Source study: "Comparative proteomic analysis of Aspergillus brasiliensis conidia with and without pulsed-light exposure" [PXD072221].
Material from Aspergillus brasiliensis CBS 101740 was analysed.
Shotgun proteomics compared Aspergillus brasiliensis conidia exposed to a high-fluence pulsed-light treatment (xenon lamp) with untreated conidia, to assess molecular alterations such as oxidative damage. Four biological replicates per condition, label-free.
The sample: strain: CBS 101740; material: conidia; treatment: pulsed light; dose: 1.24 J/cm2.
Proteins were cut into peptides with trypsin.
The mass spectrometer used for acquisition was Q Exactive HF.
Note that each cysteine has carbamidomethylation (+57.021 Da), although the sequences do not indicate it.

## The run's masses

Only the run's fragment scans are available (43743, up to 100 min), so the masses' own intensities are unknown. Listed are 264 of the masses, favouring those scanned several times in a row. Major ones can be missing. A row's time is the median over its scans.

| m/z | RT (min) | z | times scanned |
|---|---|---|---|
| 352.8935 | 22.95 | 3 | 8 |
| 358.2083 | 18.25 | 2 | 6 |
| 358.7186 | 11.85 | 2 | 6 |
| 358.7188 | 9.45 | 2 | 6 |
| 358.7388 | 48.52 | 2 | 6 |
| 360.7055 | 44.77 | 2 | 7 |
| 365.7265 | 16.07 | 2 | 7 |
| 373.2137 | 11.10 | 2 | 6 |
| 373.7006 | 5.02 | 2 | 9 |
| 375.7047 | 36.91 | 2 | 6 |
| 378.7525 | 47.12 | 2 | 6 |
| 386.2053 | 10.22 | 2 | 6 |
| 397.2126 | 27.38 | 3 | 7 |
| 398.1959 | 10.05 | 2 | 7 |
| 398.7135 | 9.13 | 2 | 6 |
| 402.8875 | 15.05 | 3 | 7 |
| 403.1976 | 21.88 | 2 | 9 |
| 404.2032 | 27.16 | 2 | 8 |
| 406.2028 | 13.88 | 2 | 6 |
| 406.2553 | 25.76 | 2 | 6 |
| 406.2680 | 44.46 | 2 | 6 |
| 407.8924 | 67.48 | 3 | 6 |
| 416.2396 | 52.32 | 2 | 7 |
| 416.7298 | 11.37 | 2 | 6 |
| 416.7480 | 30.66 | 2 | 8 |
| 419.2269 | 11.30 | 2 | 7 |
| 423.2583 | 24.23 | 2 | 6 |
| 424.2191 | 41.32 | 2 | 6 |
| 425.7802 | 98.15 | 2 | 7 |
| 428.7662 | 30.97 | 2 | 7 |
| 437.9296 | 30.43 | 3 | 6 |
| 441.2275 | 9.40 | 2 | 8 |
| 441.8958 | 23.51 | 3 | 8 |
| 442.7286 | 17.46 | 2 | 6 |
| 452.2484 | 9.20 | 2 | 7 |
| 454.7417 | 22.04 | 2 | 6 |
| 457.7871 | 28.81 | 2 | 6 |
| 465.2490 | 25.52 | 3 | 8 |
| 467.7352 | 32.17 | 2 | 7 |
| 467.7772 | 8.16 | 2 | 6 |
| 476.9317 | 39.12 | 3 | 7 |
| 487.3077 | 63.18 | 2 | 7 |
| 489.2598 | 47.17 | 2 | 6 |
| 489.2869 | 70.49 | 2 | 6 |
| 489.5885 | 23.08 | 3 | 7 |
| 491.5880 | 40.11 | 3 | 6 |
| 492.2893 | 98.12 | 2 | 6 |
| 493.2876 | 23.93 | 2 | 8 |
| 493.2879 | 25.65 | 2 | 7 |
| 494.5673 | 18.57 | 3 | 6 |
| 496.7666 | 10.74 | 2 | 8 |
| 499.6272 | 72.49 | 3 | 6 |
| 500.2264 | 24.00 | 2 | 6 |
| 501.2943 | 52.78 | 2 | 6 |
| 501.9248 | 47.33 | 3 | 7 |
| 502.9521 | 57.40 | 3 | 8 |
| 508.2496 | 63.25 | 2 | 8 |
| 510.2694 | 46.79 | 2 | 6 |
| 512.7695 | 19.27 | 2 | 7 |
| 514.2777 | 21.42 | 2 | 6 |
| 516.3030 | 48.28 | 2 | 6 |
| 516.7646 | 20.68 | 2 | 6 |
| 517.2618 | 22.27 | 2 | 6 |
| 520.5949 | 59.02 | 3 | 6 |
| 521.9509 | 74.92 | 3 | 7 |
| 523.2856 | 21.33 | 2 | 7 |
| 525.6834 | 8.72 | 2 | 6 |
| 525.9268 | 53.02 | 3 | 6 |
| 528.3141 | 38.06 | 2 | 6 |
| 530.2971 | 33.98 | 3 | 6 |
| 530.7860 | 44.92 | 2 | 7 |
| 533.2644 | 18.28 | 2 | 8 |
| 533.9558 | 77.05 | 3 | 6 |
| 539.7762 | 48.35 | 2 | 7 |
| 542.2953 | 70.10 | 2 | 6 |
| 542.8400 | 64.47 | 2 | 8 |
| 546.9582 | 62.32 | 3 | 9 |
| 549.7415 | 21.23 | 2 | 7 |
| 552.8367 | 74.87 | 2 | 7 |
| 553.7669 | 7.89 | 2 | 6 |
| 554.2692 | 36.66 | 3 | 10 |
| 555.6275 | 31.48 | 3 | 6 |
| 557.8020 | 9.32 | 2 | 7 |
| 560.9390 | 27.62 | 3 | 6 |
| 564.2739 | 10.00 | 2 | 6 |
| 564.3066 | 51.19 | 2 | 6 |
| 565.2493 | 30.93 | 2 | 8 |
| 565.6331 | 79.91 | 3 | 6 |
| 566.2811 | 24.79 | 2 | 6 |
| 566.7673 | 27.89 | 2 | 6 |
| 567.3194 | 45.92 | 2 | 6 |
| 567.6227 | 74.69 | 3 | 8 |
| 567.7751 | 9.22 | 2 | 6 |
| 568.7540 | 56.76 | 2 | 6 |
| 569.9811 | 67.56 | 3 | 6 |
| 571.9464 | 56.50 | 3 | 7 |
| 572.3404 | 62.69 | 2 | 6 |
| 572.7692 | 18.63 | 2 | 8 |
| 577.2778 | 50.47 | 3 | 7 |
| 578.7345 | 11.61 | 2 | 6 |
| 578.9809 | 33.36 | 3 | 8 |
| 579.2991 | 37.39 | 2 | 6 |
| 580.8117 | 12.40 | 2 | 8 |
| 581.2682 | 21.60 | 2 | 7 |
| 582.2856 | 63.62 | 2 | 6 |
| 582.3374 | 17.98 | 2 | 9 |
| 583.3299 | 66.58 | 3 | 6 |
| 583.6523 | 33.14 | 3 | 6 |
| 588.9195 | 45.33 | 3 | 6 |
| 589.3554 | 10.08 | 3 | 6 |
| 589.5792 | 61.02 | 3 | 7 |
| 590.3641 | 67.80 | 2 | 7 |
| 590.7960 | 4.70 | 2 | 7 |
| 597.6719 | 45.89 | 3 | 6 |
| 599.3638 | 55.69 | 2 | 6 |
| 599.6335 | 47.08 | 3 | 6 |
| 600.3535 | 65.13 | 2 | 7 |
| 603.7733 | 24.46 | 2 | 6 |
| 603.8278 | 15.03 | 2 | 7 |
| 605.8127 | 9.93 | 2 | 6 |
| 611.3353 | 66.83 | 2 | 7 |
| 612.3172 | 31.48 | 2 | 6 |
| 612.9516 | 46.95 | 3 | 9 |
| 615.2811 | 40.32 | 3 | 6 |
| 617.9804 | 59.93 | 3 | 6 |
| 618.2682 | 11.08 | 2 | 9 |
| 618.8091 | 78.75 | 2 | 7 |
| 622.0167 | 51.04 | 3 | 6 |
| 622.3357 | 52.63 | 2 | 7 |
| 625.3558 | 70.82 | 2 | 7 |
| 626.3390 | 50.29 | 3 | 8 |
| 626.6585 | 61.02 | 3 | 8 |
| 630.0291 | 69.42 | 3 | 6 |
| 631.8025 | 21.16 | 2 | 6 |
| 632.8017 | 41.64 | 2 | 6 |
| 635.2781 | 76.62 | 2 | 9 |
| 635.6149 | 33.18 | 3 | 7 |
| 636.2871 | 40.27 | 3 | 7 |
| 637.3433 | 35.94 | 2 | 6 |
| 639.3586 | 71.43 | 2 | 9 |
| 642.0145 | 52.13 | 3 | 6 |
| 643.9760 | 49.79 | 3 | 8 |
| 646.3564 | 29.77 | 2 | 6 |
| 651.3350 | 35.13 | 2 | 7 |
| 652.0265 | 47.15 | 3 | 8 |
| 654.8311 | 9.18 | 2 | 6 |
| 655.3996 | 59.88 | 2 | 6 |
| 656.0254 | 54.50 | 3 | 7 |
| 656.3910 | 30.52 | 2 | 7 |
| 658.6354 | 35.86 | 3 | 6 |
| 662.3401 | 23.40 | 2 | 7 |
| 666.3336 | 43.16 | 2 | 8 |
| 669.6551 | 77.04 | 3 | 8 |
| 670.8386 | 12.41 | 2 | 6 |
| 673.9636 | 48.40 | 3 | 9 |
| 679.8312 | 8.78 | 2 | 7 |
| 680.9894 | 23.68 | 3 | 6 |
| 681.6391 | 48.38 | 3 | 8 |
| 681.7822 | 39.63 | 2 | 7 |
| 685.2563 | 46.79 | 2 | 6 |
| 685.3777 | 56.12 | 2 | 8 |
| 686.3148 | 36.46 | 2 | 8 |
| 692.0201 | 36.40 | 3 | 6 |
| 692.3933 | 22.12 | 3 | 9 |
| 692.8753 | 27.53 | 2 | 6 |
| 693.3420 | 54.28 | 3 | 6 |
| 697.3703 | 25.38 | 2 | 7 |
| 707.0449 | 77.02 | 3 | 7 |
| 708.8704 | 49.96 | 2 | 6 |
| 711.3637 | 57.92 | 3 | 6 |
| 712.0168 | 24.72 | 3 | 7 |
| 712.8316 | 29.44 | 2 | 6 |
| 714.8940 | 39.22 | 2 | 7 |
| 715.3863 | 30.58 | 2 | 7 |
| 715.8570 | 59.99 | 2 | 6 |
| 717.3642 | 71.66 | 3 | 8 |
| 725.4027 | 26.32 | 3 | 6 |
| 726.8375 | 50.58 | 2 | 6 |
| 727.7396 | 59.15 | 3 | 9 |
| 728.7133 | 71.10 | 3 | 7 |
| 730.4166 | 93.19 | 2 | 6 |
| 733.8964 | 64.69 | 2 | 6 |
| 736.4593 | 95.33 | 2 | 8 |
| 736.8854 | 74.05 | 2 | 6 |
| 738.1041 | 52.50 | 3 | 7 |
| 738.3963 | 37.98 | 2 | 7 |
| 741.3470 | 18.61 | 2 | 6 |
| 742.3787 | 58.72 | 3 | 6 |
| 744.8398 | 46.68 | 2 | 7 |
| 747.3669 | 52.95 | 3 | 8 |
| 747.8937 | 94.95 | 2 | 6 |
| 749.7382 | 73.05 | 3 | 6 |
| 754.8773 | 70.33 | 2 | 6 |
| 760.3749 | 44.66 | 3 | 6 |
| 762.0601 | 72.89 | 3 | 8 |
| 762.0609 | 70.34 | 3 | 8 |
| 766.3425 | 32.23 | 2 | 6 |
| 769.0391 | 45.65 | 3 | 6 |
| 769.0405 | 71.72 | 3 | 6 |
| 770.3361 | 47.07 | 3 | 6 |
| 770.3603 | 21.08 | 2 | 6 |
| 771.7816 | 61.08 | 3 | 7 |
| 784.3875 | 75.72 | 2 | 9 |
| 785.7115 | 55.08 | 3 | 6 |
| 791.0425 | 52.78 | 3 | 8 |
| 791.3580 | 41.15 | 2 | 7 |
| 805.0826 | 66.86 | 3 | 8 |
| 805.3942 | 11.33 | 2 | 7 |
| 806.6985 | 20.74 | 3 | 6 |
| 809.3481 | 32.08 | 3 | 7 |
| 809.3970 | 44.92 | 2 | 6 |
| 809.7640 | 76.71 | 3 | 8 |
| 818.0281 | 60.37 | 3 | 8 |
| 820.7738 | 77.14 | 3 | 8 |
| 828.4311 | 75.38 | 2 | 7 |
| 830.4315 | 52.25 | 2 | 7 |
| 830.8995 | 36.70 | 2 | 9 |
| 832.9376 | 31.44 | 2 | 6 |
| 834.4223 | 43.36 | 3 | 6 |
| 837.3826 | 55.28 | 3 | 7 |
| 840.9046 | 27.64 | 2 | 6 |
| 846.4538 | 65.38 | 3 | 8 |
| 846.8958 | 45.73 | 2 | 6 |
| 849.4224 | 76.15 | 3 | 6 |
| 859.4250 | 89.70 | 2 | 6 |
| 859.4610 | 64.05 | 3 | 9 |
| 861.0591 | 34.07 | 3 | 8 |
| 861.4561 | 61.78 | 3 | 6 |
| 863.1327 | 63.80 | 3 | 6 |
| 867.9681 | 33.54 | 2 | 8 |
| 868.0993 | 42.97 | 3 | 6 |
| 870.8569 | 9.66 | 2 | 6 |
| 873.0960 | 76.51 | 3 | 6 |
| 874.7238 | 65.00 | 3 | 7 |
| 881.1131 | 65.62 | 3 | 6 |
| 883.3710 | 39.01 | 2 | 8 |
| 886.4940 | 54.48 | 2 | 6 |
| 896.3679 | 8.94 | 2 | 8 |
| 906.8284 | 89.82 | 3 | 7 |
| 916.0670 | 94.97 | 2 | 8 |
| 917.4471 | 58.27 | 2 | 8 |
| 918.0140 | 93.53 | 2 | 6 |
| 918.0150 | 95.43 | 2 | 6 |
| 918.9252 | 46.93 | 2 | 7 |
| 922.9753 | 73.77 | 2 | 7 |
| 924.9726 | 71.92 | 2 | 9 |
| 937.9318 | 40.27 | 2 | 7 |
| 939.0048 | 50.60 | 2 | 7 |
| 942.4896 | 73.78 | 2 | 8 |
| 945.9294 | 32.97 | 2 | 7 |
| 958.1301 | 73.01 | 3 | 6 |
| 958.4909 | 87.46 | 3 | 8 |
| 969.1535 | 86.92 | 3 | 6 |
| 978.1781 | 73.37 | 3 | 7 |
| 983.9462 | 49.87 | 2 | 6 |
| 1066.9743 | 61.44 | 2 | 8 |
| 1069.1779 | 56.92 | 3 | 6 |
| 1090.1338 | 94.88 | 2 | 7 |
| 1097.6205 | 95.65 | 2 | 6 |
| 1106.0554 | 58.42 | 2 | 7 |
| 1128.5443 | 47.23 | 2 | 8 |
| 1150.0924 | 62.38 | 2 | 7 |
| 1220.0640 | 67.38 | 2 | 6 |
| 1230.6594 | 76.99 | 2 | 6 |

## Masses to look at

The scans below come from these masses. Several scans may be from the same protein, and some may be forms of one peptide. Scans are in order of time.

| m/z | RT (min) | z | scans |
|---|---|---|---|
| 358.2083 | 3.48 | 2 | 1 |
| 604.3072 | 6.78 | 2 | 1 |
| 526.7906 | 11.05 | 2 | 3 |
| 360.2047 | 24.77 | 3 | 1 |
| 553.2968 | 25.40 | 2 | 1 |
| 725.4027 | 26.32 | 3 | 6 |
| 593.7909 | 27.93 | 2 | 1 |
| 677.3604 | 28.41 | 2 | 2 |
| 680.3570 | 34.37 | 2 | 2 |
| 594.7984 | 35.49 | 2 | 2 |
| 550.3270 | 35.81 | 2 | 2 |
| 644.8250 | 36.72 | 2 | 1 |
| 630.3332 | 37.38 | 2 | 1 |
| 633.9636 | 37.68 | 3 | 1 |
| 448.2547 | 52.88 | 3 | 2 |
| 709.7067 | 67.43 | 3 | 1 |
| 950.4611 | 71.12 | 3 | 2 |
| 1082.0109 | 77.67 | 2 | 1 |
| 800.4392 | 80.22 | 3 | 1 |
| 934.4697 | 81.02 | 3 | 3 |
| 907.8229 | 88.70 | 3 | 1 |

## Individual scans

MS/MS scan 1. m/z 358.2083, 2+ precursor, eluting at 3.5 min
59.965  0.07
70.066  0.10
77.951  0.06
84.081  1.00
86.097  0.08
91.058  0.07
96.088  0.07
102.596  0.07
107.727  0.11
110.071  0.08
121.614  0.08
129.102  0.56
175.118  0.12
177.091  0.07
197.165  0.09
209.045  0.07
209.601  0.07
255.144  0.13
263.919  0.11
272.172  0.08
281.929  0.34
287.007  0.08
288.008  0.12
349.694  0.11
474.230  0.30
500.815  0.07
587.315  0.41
Peptide call: not identified

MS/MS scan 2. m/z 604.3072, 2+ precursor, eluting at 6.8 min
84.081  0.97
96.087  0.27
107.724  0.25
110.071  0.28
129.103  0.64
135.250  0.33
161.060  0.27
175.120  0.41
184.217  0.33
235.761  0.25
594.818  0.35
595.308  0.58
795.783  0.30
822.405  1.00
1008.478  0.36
Peptide call: KADAPAGSYTAR (probable)
Source protein: Histidine biosynthesis trifunctional protein (ASPBRDRAFT_27361, A0A1L9URY9)
Peak assignments: y1 at 175.120, y8 at 822.405, y10 at 1008.478, p-H2O++ at 595.308, immonium K-NH3 at 84.081

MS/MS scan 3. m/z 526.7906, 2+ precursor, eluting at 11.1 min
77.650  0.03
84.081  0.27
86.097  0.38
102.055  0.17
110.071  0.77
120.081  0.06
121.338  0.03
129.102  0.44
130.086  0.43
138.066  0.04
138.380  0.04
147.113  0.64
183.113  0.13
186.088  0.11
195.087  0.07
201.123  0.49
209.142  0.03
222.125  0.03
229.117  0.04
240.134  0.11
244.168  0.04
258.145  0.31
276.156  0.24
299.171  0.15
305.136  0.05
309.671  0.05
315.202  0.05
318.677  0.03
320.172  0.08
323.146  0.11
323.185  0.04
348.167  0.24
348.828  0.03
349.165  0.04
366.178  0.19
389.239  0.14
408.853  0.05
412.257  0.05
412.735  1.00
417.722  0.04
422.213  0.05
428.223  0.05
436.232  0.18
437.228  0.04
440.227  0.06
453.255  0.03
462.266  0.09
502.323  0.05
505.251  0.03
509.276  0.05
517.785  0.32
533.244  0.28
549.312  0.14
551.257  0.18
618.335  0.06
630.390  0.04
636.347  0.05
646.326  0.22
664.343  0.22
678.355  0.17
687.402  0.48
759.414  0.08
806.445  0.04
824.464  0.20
Peptide call: unidentified

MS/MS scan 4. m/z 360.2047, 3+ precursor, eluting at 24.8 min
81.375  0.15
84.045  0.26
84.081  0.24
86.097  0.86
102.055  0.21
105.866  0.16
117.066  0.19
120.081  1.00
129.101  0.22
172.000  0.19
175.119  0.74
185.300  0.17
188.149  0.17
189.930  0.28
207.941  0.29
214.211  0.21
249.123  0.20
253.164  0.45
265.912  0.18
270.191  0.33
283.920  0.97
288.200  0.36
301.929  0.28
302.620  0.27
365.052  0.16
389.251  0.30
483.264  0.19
Peptide call: LRFEGSTLR (favoured)
Source protein: Enoyl reductase (ER) domain-containing protein (ASPBRDRAFT_71573, A0A1L9UUS3), if the peptide is right
Peak assignments: y1 at 175.119, y2 at 288.200, y3 at 389.251, y8++ at 483.264, b2 at 270.191, b2-NH3 at 253.164, immonium E-H2O at 84.045, immonium L/I at 86.097, immonium E at 102.055, immonium F at 120.081

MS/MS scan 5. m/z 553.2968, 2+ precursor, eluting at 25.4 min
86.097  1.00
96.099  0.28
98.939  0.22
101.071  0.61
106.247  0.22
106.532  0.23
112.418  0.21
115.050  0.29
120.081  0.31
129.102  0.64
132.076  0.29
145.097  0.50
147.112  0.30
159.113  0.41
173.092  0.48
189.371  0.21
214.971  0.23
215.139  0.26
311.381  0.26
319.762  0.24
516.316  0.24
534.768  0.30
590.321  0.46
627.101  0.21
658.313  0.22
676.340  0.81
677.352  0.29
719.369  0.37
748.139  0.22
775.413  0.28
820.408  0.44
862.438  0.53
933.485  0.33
Peptide call: TALTESIQSR (probable)
Source protein: Nop domain-containing protein (ASPBRDRAFT_41716, A0A1L9UQB8)
Peak assignments: y5 at 590.321, y6 at 719.369, y7 at 820.408, y8 at 933.485, b2 at 173.092, a2 at 145.097, immonium L/I at 86.097, immonium Q at 101.071

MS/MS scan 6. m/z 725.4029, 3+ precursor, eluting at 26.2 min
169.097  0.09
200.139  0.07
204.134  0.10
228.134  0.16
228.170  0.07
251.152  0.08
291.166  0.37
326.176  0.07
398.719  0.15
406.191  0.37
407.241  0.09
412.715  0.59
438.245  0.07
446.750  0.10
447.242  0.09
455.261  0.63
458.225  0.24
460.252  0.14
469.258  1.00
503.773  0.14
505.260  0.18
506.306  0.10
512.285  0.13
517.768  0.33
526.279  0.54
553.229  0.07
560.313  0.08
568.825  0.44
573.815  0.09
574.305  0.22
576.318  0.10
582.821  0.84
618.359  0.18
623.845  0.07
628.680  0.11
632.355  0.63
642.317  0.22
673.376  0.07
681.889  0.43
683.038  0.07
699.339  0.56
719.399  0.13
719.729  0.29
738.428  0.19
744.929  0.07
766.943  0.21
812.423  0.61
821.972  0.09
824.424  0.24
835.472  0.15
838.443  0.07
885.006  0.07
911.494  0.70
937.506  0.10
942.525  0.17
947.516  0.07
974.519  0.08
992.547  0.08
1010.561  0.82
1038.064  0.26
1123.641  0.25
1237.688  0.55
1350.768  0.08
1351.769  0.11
Peptide call: not identified

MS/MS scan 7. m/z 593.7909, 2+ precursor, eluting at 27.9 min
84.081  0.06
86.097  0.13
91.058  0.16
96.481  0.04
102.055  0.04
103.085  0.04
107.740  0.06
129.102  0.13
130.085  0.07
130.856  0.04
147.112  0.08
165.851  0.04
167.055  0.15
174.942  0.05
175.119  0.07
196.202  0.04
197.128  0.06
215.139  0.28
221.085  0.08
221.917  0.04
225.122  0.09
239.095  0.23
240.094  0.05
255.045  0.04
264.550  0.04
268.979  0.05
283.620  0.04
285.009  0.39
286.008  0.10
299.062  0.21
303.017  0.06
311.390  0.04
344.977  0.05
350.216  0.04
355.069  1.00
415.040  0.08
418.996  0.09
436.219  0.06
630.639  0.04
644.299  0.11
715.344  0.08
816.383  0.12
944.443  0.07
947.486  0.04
Peptide call: ELGATAGYNYK (secure)
Source protein: Enoyl reductase (ER) domain-containing protein (ASPBRDRAFT_71573, A0A1L9UUS3)
Peak assignments: y1 at 147.112, y5 at 644.299, y6 at 715.344, y7 at 816.383, y9 at 944.443, y1-H2O at 129.102, y1-NH3 at 130.085, b2-H2O at 225.122, a1 at 102.055, a2 at 215.139, immonium K-NH3 at 84.081, immonium L/I at 86.097

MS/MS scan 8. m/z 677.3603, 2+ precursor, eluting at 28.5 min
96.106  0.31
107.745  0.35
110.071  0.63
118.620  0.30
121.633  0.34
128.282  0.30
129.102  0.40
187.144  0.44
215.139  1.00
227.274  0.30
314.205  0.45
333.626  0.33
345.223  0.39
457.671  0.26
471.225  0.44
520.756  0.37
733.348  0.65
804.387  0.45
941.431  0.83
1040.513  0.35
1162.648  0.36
Peptide call: TLVVHAGTDDLGR (secure)
Source protein: Superoxide dismutase [Cu-Zn] (ASPBRDRAFT_54311, A0A1L9UL68)
Peak assignments: y3 at 345.223, y7 at 733.348, y8 at 804.387, y9 at 941.431, y9++ at 471.225, y10 at 1040.513, y10++ at 520.756, b2 at 215.139, b3 at 314.205, a2 at 187.144, immonium H at 110.071

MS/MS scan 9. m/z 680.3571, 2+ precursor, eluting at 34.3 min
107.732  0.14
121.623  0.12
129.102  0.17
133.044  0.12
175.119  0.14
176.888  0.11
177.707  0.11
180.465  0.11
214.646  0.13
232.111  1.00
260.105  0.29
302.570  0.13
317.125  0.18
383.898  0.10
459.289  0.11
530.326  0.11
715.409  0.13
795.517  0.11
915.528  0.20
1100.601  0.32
Peptide call: CVGQSLNAAAQLK (secure)
Source protein: Pyruvate dehydrogenase E1 component subunit beta (ASPBRDRAFT_119327, A0A1L9UUK3)
Peak assignments: y4 at 459.289, y5 at 530.326, y7 at 715.409, y9 at 915.528, y11 at 1100.601, b2 at 260.105, b3 at 317.125, y1-H2O at 129.102, a1 at 133.044, a2 at 232.111

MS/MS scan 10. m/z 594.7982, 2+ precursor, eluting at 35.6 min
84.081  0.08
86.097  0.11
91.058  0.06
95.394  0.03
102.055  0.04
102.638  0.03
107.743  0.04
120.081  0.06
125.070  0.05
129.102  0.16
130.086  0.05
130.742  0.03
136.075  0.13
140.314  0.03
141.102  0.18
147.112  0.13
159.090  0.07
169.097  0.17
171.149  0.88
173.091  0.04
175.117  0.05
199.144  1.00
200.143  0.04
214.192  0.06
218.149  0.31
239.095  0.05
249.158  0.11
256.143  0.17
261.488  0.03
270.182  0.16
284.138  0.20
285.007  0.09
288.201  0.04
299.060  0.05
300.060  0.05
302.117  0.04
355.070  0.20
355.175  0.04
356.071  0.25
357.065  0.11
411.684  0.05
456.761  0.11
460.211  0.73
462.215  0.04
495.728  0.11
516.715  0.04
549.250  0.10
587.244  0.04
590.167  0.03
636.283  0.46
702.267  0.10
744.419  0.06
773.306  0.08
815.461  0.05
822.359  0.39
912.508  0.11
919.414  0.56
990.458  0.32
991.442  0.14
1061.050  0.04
Peptide call: VVAPWSSEDAK (secure)
Source protein: Pyruvate dehydrogenase E1 component subunit beta (ASPBRDRAFT_119327, A0A1L9UUK3)
Peak assignments: y1 at 147.112, y2 at 218.149, y4 at 462.215, y5 at 549.250, y6 at 636.283, y7 at 822.359, y7++ at 411.684, y8 at 919.414, y8++ at 460.211, y9 at 990.458, y9++ at 495.728, b2 at 199.144, b3 at 270.182, y1-H2O at 129.102, y1-NH3 at 130.086, a2 at 171.149, internal-AP-CO at 141.102, internal-AP at 169.097, internal-PW-CO at 256.143, internal-PW at 284.138, internal-APW at 355.175, internal-PWSSE at 587.244, internal-PWSSED at 702.267, immonium K-NH3 at 84.081, immonium E at 102.055, immonium W at 159.090

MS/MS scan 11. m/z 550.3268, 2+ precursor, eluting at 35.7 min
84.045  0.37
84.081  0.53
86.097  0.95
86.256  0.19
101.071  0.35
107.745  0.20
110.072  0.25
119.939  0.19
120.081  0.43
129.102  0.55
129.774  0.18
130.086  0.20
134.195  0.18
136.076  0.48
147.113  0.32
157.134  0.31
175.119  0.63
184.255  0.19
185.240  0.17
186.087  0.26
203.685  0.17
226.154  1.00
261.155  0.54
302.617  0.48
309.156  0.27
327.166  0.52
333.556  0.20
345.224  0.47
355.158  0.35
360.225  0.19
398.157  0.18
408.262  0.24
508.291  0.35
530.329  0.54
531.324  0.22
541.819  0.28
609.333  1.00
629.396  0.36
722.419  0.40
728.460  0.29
Peptide call: QGSVVVGLVNK (secure)
Source protein: Proteasome subunit alpha type (ASPBRDRAFT_132236, A0A1L9UC06)
Peak assignments: y1 at 147.113, y2 at 261.155, y3 at 360.225, y5 at 530.329, y6 at 629.396, y7 at 728.460, b2 at 186.087, y1-H2O at 129.102, y1-NH3 at 130.086, b4-NH3 at 355.158, b7-H2O at 609.333, b8-H2O at 722.419, a1 at 101.071, p-NH3++ at 541.819, immonium Q-NH3 at 84.045, immonium K-NH3 at 84.081, immonium L/I at 86.097

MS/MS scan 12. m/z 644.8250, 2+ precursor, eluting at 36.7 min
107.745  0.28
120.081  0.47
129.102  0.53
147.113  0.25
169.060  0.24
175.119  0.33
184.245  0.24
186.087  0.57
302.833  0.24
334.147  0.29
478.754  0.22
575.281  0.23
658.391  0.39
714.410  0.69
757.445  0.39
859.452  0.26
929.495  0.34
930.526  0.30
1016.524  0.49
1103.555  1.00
Peptide call: GQSSGDVQELIR (probable)
Source protein: Histidine biosynthesis trifunctional protein (ASPBRDRAFT_27361, A0A1L9URY9)
Peak assignments: y1 at 175.119, y5 at 658.391, y6 at 757.445, y8 at 929.495, y9 at 1016.524, y10 at 1103.555, b2 at 186.087, b2-NH3 at 169.060

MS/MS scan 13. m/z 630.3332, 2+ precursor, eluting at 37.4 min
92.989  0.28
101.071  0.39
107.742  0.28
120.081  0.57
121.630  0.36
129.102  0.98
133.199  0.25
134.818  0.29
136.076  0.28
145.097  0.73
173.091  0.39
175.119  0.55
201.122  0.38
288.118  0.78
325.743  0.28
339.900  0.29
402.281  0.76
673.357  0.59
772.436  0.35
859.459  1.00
Peptide call: TADLSVEIQQR (secure)
Source protein: AP-1 complex subunit gamma (ASPBRDRAFT_193832, A0A1L9UTV0)
Peak assignments: y1 at 175.119, y5 at 673.357, y6 at 772.436, y7 at 859.459, b2 at 173.091, b3 at 288.118, a2 at 145.097, internal-LS at 201.122, immonium Q at 101.071

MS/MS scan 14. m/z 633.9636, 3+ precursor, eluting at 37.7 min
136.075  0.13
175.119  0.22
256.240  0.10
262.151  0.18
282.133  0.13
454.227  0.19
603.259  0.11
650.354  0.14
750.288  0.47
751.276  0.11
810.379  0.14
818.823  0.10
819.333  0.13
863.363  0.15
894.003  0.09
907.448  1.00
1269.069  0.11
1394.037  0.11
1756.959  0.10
Peptide call: THYM(+15.99)SGGIQPCNITFR via the M+2 peak (probable)
Source protein: Pyruvate dehydrogenase E1 component subunit beta (ASPBRDRAFT_119327, A0A1L9UUK3)
Peak assignments: y1 at 175.119, y5 at 650.354, y6 at 810.379, y7 at 907.448, y7++ at 454.227, b7 at 750.288, b8 at 863.363, immonium Y at 136.075

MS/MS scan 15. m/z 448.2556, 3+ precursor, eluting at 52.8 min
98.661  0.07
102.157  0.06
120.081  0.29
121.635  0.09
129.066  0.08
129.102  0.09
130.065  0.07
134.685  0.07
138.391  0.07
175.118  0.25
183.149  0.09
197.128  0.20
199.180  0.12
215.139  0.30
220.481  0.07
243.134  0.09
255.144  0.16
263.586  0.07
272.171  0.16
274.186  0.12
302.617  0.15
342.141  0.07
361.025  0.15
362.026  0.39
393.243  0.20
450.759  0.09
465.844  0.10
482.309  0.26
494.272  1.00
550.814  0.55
Peptide call: ELISDRFPLPR (secure)
Source protein: Protein transport protein SEC23 (ASPBRDRAFT_118387, A0A1L9UTT4)
Peak assignments: y1 at 175.118, y2 at 272.171, y4 at 482.309, y6++ at 393.243, y7++ at 450.759, y8++ at 494.272, y9++ at 550.814, b2 at 243.134, y2-NH3 at 255.144, a2 at 215.139, immonium F at 120.081

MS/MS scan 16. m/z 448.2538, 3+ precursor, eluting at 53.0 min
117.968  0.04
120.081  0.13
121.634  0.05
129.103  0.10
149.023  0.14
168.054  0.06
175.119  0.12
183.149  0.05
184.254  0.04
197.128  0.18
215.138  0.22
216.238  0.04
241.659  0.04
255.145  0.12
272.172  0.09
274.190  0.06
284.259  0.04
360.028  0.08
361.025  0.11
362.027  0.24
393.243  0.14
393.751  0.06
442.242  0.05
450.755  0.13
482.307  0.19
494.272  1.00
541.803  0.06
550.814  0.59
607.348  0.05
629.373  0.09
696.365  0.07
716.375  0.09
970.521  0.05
Same precursor as scan 15 and at about the same time. Shared peaks include scan 15's y1, y2, y4, y6++, y7++, y8++ and y9++.
Peptide call: ELISDRFPLPR (secure)
Source protein: Protein transport protein SEC23 (ASPBRDRAFT_118387, A0A1L9UTT4)
Peak assignments: y1 at 175.119, y2 at 272.172, y4 at 482.307, y4++ at 241.659, y5 at 629.373, y6++ at 393.243, y7++ at 450.755, y8++ at 494.272, y9++ at 550.814, y10++ at 607.348, y2-NH3 at 255.145, y8-NH3 at 970.521, y9-H2O++ at 541.803, b6-H2O at 696.365, a2 at 215.138, immonium F at 120.081

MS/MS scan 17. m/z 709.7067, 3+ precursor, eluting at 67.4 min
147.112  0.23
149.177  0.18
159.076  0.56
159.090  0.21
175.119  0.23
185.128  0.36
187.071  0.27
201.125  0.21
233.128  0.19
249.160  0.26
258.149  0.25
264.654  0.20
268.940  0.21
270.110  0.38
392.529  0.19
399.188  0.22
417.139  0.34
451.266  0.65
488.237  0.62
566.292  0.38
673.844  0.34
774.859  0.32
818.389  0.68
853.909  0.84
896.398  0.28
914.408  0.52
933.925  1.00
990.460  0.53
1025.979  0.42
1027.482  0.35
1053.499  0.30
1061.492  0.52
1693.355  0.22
Peptide call: unassigned

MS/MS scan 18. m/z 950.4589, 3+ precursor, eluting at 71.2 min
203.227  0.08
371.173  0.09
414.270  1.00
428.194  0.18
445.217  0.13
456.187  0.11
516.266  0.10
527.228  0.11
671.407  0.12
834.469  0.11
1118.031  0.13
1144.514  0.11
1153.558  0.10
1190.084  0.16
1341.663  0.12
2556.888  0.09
Peptide call: GPNGFAAGVAAQHSQDYSAWYGSIPGLK (uncertain)
Source protein: Pyruvate dehydrogenase E1 component subunit beta (ASPBRDRAFT_119327, A0A1L9UUK3), if the peptide is right
Peak assignments: y4 at 414.270, y7 at 671.407, y8 at 834.469, y21++ at 1118.031, y22++ at 1153.558, b5-NH3 at 456.187, b6-NH3 at 527.228

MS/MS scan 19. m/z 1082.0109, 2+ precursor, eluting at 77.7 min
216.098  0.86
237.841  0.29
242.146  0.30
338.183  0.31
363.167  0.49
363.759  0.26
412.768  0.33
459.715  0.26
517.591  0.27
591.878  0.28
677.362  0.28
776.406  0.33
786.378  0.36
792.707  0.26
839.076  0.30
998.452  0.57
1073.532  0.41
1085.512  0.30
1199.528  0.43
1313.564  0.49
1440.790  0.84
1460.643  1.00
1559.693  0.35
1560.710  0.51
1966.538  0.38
Peptide call: SQFLQVFNNSPDETAFYR (secure)
Source protein: Protein transport protein SEC23 (ASPBRDRAFT_118387, A0A1L9UTT4)
Peak assignments: y2 at 338.183, y6 at 786.378, y8 at 998.452, y10 at 1199.528, y11 at 1313.564, y12 at 1460.643, y13 at 1559.693, b2 at 216.098, b3 at 363.167

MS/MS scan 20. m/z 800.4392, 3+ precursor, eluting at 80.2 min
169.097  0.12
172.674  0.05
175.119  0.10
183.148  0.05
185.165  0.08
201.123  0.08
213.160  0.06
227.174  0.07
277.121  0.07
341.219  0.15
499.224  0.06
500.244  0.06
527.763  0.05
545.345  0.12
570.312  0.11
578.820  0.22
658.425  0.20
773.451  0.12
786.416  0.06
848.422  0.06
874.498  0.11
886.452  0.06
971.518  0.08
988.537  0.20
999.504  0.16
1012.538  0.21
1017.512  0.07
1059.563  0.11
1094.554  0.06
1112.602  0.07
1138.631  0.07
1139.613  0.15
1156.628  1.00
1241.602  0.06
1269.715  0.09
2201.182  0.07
Peptide call: IVQLGQM(+15.99)SGSILPANTDISGILR (secure)
Source protein: Enoyl reductase (ER) domain-containing protein (ASPBRDRAFT_71573, A0A1L9UUS3)
Peak assignments: y1 at 175.119, y5 at 545.345, y6 at 658.425, y7 at 773.451, y8 at 874.498, y9 at 988.537, y11 at 1156.628, y11++ at 578.820, y12 at 1269.715, b2 at 213.160, b3 at 341.219, b7 at 786.416, b10 at 1017.512, y9-NH3 at 971.518, y11-H2O at 1138.631, y11-NH3 at 1139.613, y11-NH3++ at 570.312, a2 at 185.165, internal-PA at 169.097, internal-SI at 201.123, internal-IL at 227.174

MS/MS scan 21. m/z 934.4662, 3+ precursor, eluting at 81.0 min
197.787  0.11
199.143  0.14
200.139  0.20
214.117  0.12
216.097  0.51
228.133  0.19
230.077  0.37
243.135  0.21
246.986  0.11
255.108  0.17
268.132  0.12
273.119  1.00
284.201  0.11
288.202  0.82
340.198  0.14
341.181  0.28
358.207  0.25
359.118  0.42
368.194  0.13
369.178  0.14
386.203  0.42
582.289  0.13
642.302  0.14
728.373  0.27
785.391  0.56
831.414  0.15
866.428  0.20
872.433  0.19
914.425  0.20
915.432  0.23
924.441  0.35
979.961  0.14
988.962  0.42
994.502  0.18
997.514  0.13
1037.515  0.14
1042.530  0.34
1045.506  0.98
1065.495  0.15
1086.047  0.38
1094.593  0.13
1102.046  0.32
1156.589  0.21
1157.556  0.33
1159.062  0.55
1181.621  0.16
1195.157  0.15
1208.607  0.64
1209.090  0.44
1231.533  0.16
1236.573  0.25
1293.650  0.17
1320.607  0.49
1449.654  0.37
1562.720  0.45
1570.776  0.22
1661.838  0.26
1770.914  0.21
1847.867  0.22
Peptide call: no reliable match

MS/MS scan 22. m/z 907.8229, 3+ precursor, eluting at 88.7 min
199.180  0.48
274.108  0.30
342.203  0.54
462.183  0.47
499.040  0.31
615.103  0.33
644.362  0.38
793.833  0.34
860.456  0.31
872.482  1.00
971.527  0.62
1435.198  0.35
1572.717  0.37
Peptide call: LLDVYVDATAITSTGDLVDILNAGAAK via the M+2 peak (uncertain)
Source protein: Histidine biosynthesis trifunctional protein (ASPBRDRAFT_27361, A0A1L9URY9), if the peptide is right
Peak assignments: y7 at 644.362, y9 at 872.482, b3 at 342.203, a2 at 199.180

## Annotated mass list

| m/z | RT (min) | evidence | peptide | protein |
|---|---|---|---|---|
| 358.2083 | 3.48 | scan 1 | unlabelled | - |
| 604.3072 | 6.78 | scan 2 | KADAPAGSYTAR | Histidine biosynthesis trifunctional protein (A0A1L9URY9) |
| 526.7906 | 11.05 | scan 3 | unlabelled | - |
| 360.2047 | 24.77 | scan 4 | LRFEGSTLR (uncertain) | Enoyl reductase (ER) domain-containing protein (A0A1L9UUS3), if the peptide is right |
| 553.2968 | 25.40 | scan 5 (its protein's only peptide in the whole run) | TALTESIQSR | Nop domain-containing protein (A0A1L9UQB8) (rests on one peptide) |
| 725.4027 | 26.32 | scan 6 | unlabelled | - |
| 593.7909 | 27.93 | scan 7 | ELGATAGYNYK | Enoyl reductase (ER) domain-containing protein (A0A1L9UUS3) |
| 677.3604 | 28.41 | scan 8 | TLVVHAGTDDLGR | Superoxide dismutase [Cu-Zn] (A0A1L9UL68) |
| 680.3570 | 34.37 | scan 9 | CVGQSLNAAAQLK | Pyruvate dehydrogenase E1 component subunit beta (A0A1L9UUK3) |
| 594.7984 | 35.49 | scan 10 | VVAPWSSEDAK | Pyruvate dehydrogenase E1 component subunit beta (A0A1L9UUK3) |
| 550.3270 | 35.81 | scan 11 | QGSVVVGLVNK | Proteasome subunit alpha type (A0A1L9UC06) |
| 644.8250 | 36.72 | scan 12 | GQSSGDVQELIR | Histidine biosynthesis trifunctional protein (A0A1L9URY9) |
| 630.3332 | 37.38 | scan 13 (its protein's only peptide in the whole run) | TADLSVEIQQR | AP-1 complex subunit gamma (A0A1L9UTV0) (rests on one peptide) |
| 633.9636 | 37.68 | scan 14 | THYM(+15.99)SGGIQPCNITFR via the M+2 peak | Pyruvate dehydrogenase E1 component subunit beta (A0A1L9UUK3) |
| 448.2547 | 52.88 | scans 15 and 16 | ELISDRFPLPR | Protein transport protein SEC23 (A0A1L9UTT4) |
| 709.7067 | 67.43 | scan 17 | unlabelled | - |
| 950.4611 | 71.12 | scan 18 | GPNGFAAGVAAQHSQDYSAWYGSIPGLK (uncertain) | Pyruvate dehydrogenase E1 component subunit beta (A0A1L9UUK3), if the peptide is right |
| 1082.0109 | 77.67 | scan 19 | SQFLQVFNNSPDETAFYR | Protein transport protein SEC23 (A0A1L9UTT4) |
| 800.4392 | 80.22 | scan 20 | IVQLGQM(+15.99)SGSILPANTDISGILR | Enoyl reductase (ER) domain-containing protein (A0A1L9UUS3) |
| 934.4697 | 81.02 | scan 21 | unlabelled | - |
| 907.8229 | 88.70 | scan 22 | LLDVYVDATAITSTGDLVDILNAGAAK via the M+2 peak (uncertain) | Histidine biosynthesis trifunctional protein (A0A1L9URY9), if the peptide is right |

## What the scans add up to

- Scans 2 and 12: 2 peptides of Histidine biosynthesis trifunctional protein (ASPBRDRAFT_27361, A0A1L9URY9). These scans cover residues 251-262 and 309-320 of its 868 residues. Scan 22 may belong here too.
- Scans 7 and 20: 2 peptides of Enoyl reductase (ER) domain-containing protein (ASPBRDRAFT_71573, A0A1L9UUS3). These scans cover residues 190-200 and 242-264 of its 336 residues. Scan 4 may belong here too.
- Scans 9, 10 and 14: 3 peptides of Pyruvate dehydrogenase E1 component subunit beta (ASPBRDRAFT_119327, A0A1L9UUK3). These scans cover residues 148-163, 192-202 and 263-275 of its 377 residues. Scan 18 may belong here too.
- Scans 15, 16 and 19: 2 peptides of Protein transport protein SEC23 (ASPBRDRAFT_118387, A0A1L9UTT4). These scans cover residues 589-606 and 697-707 of its 761 residues.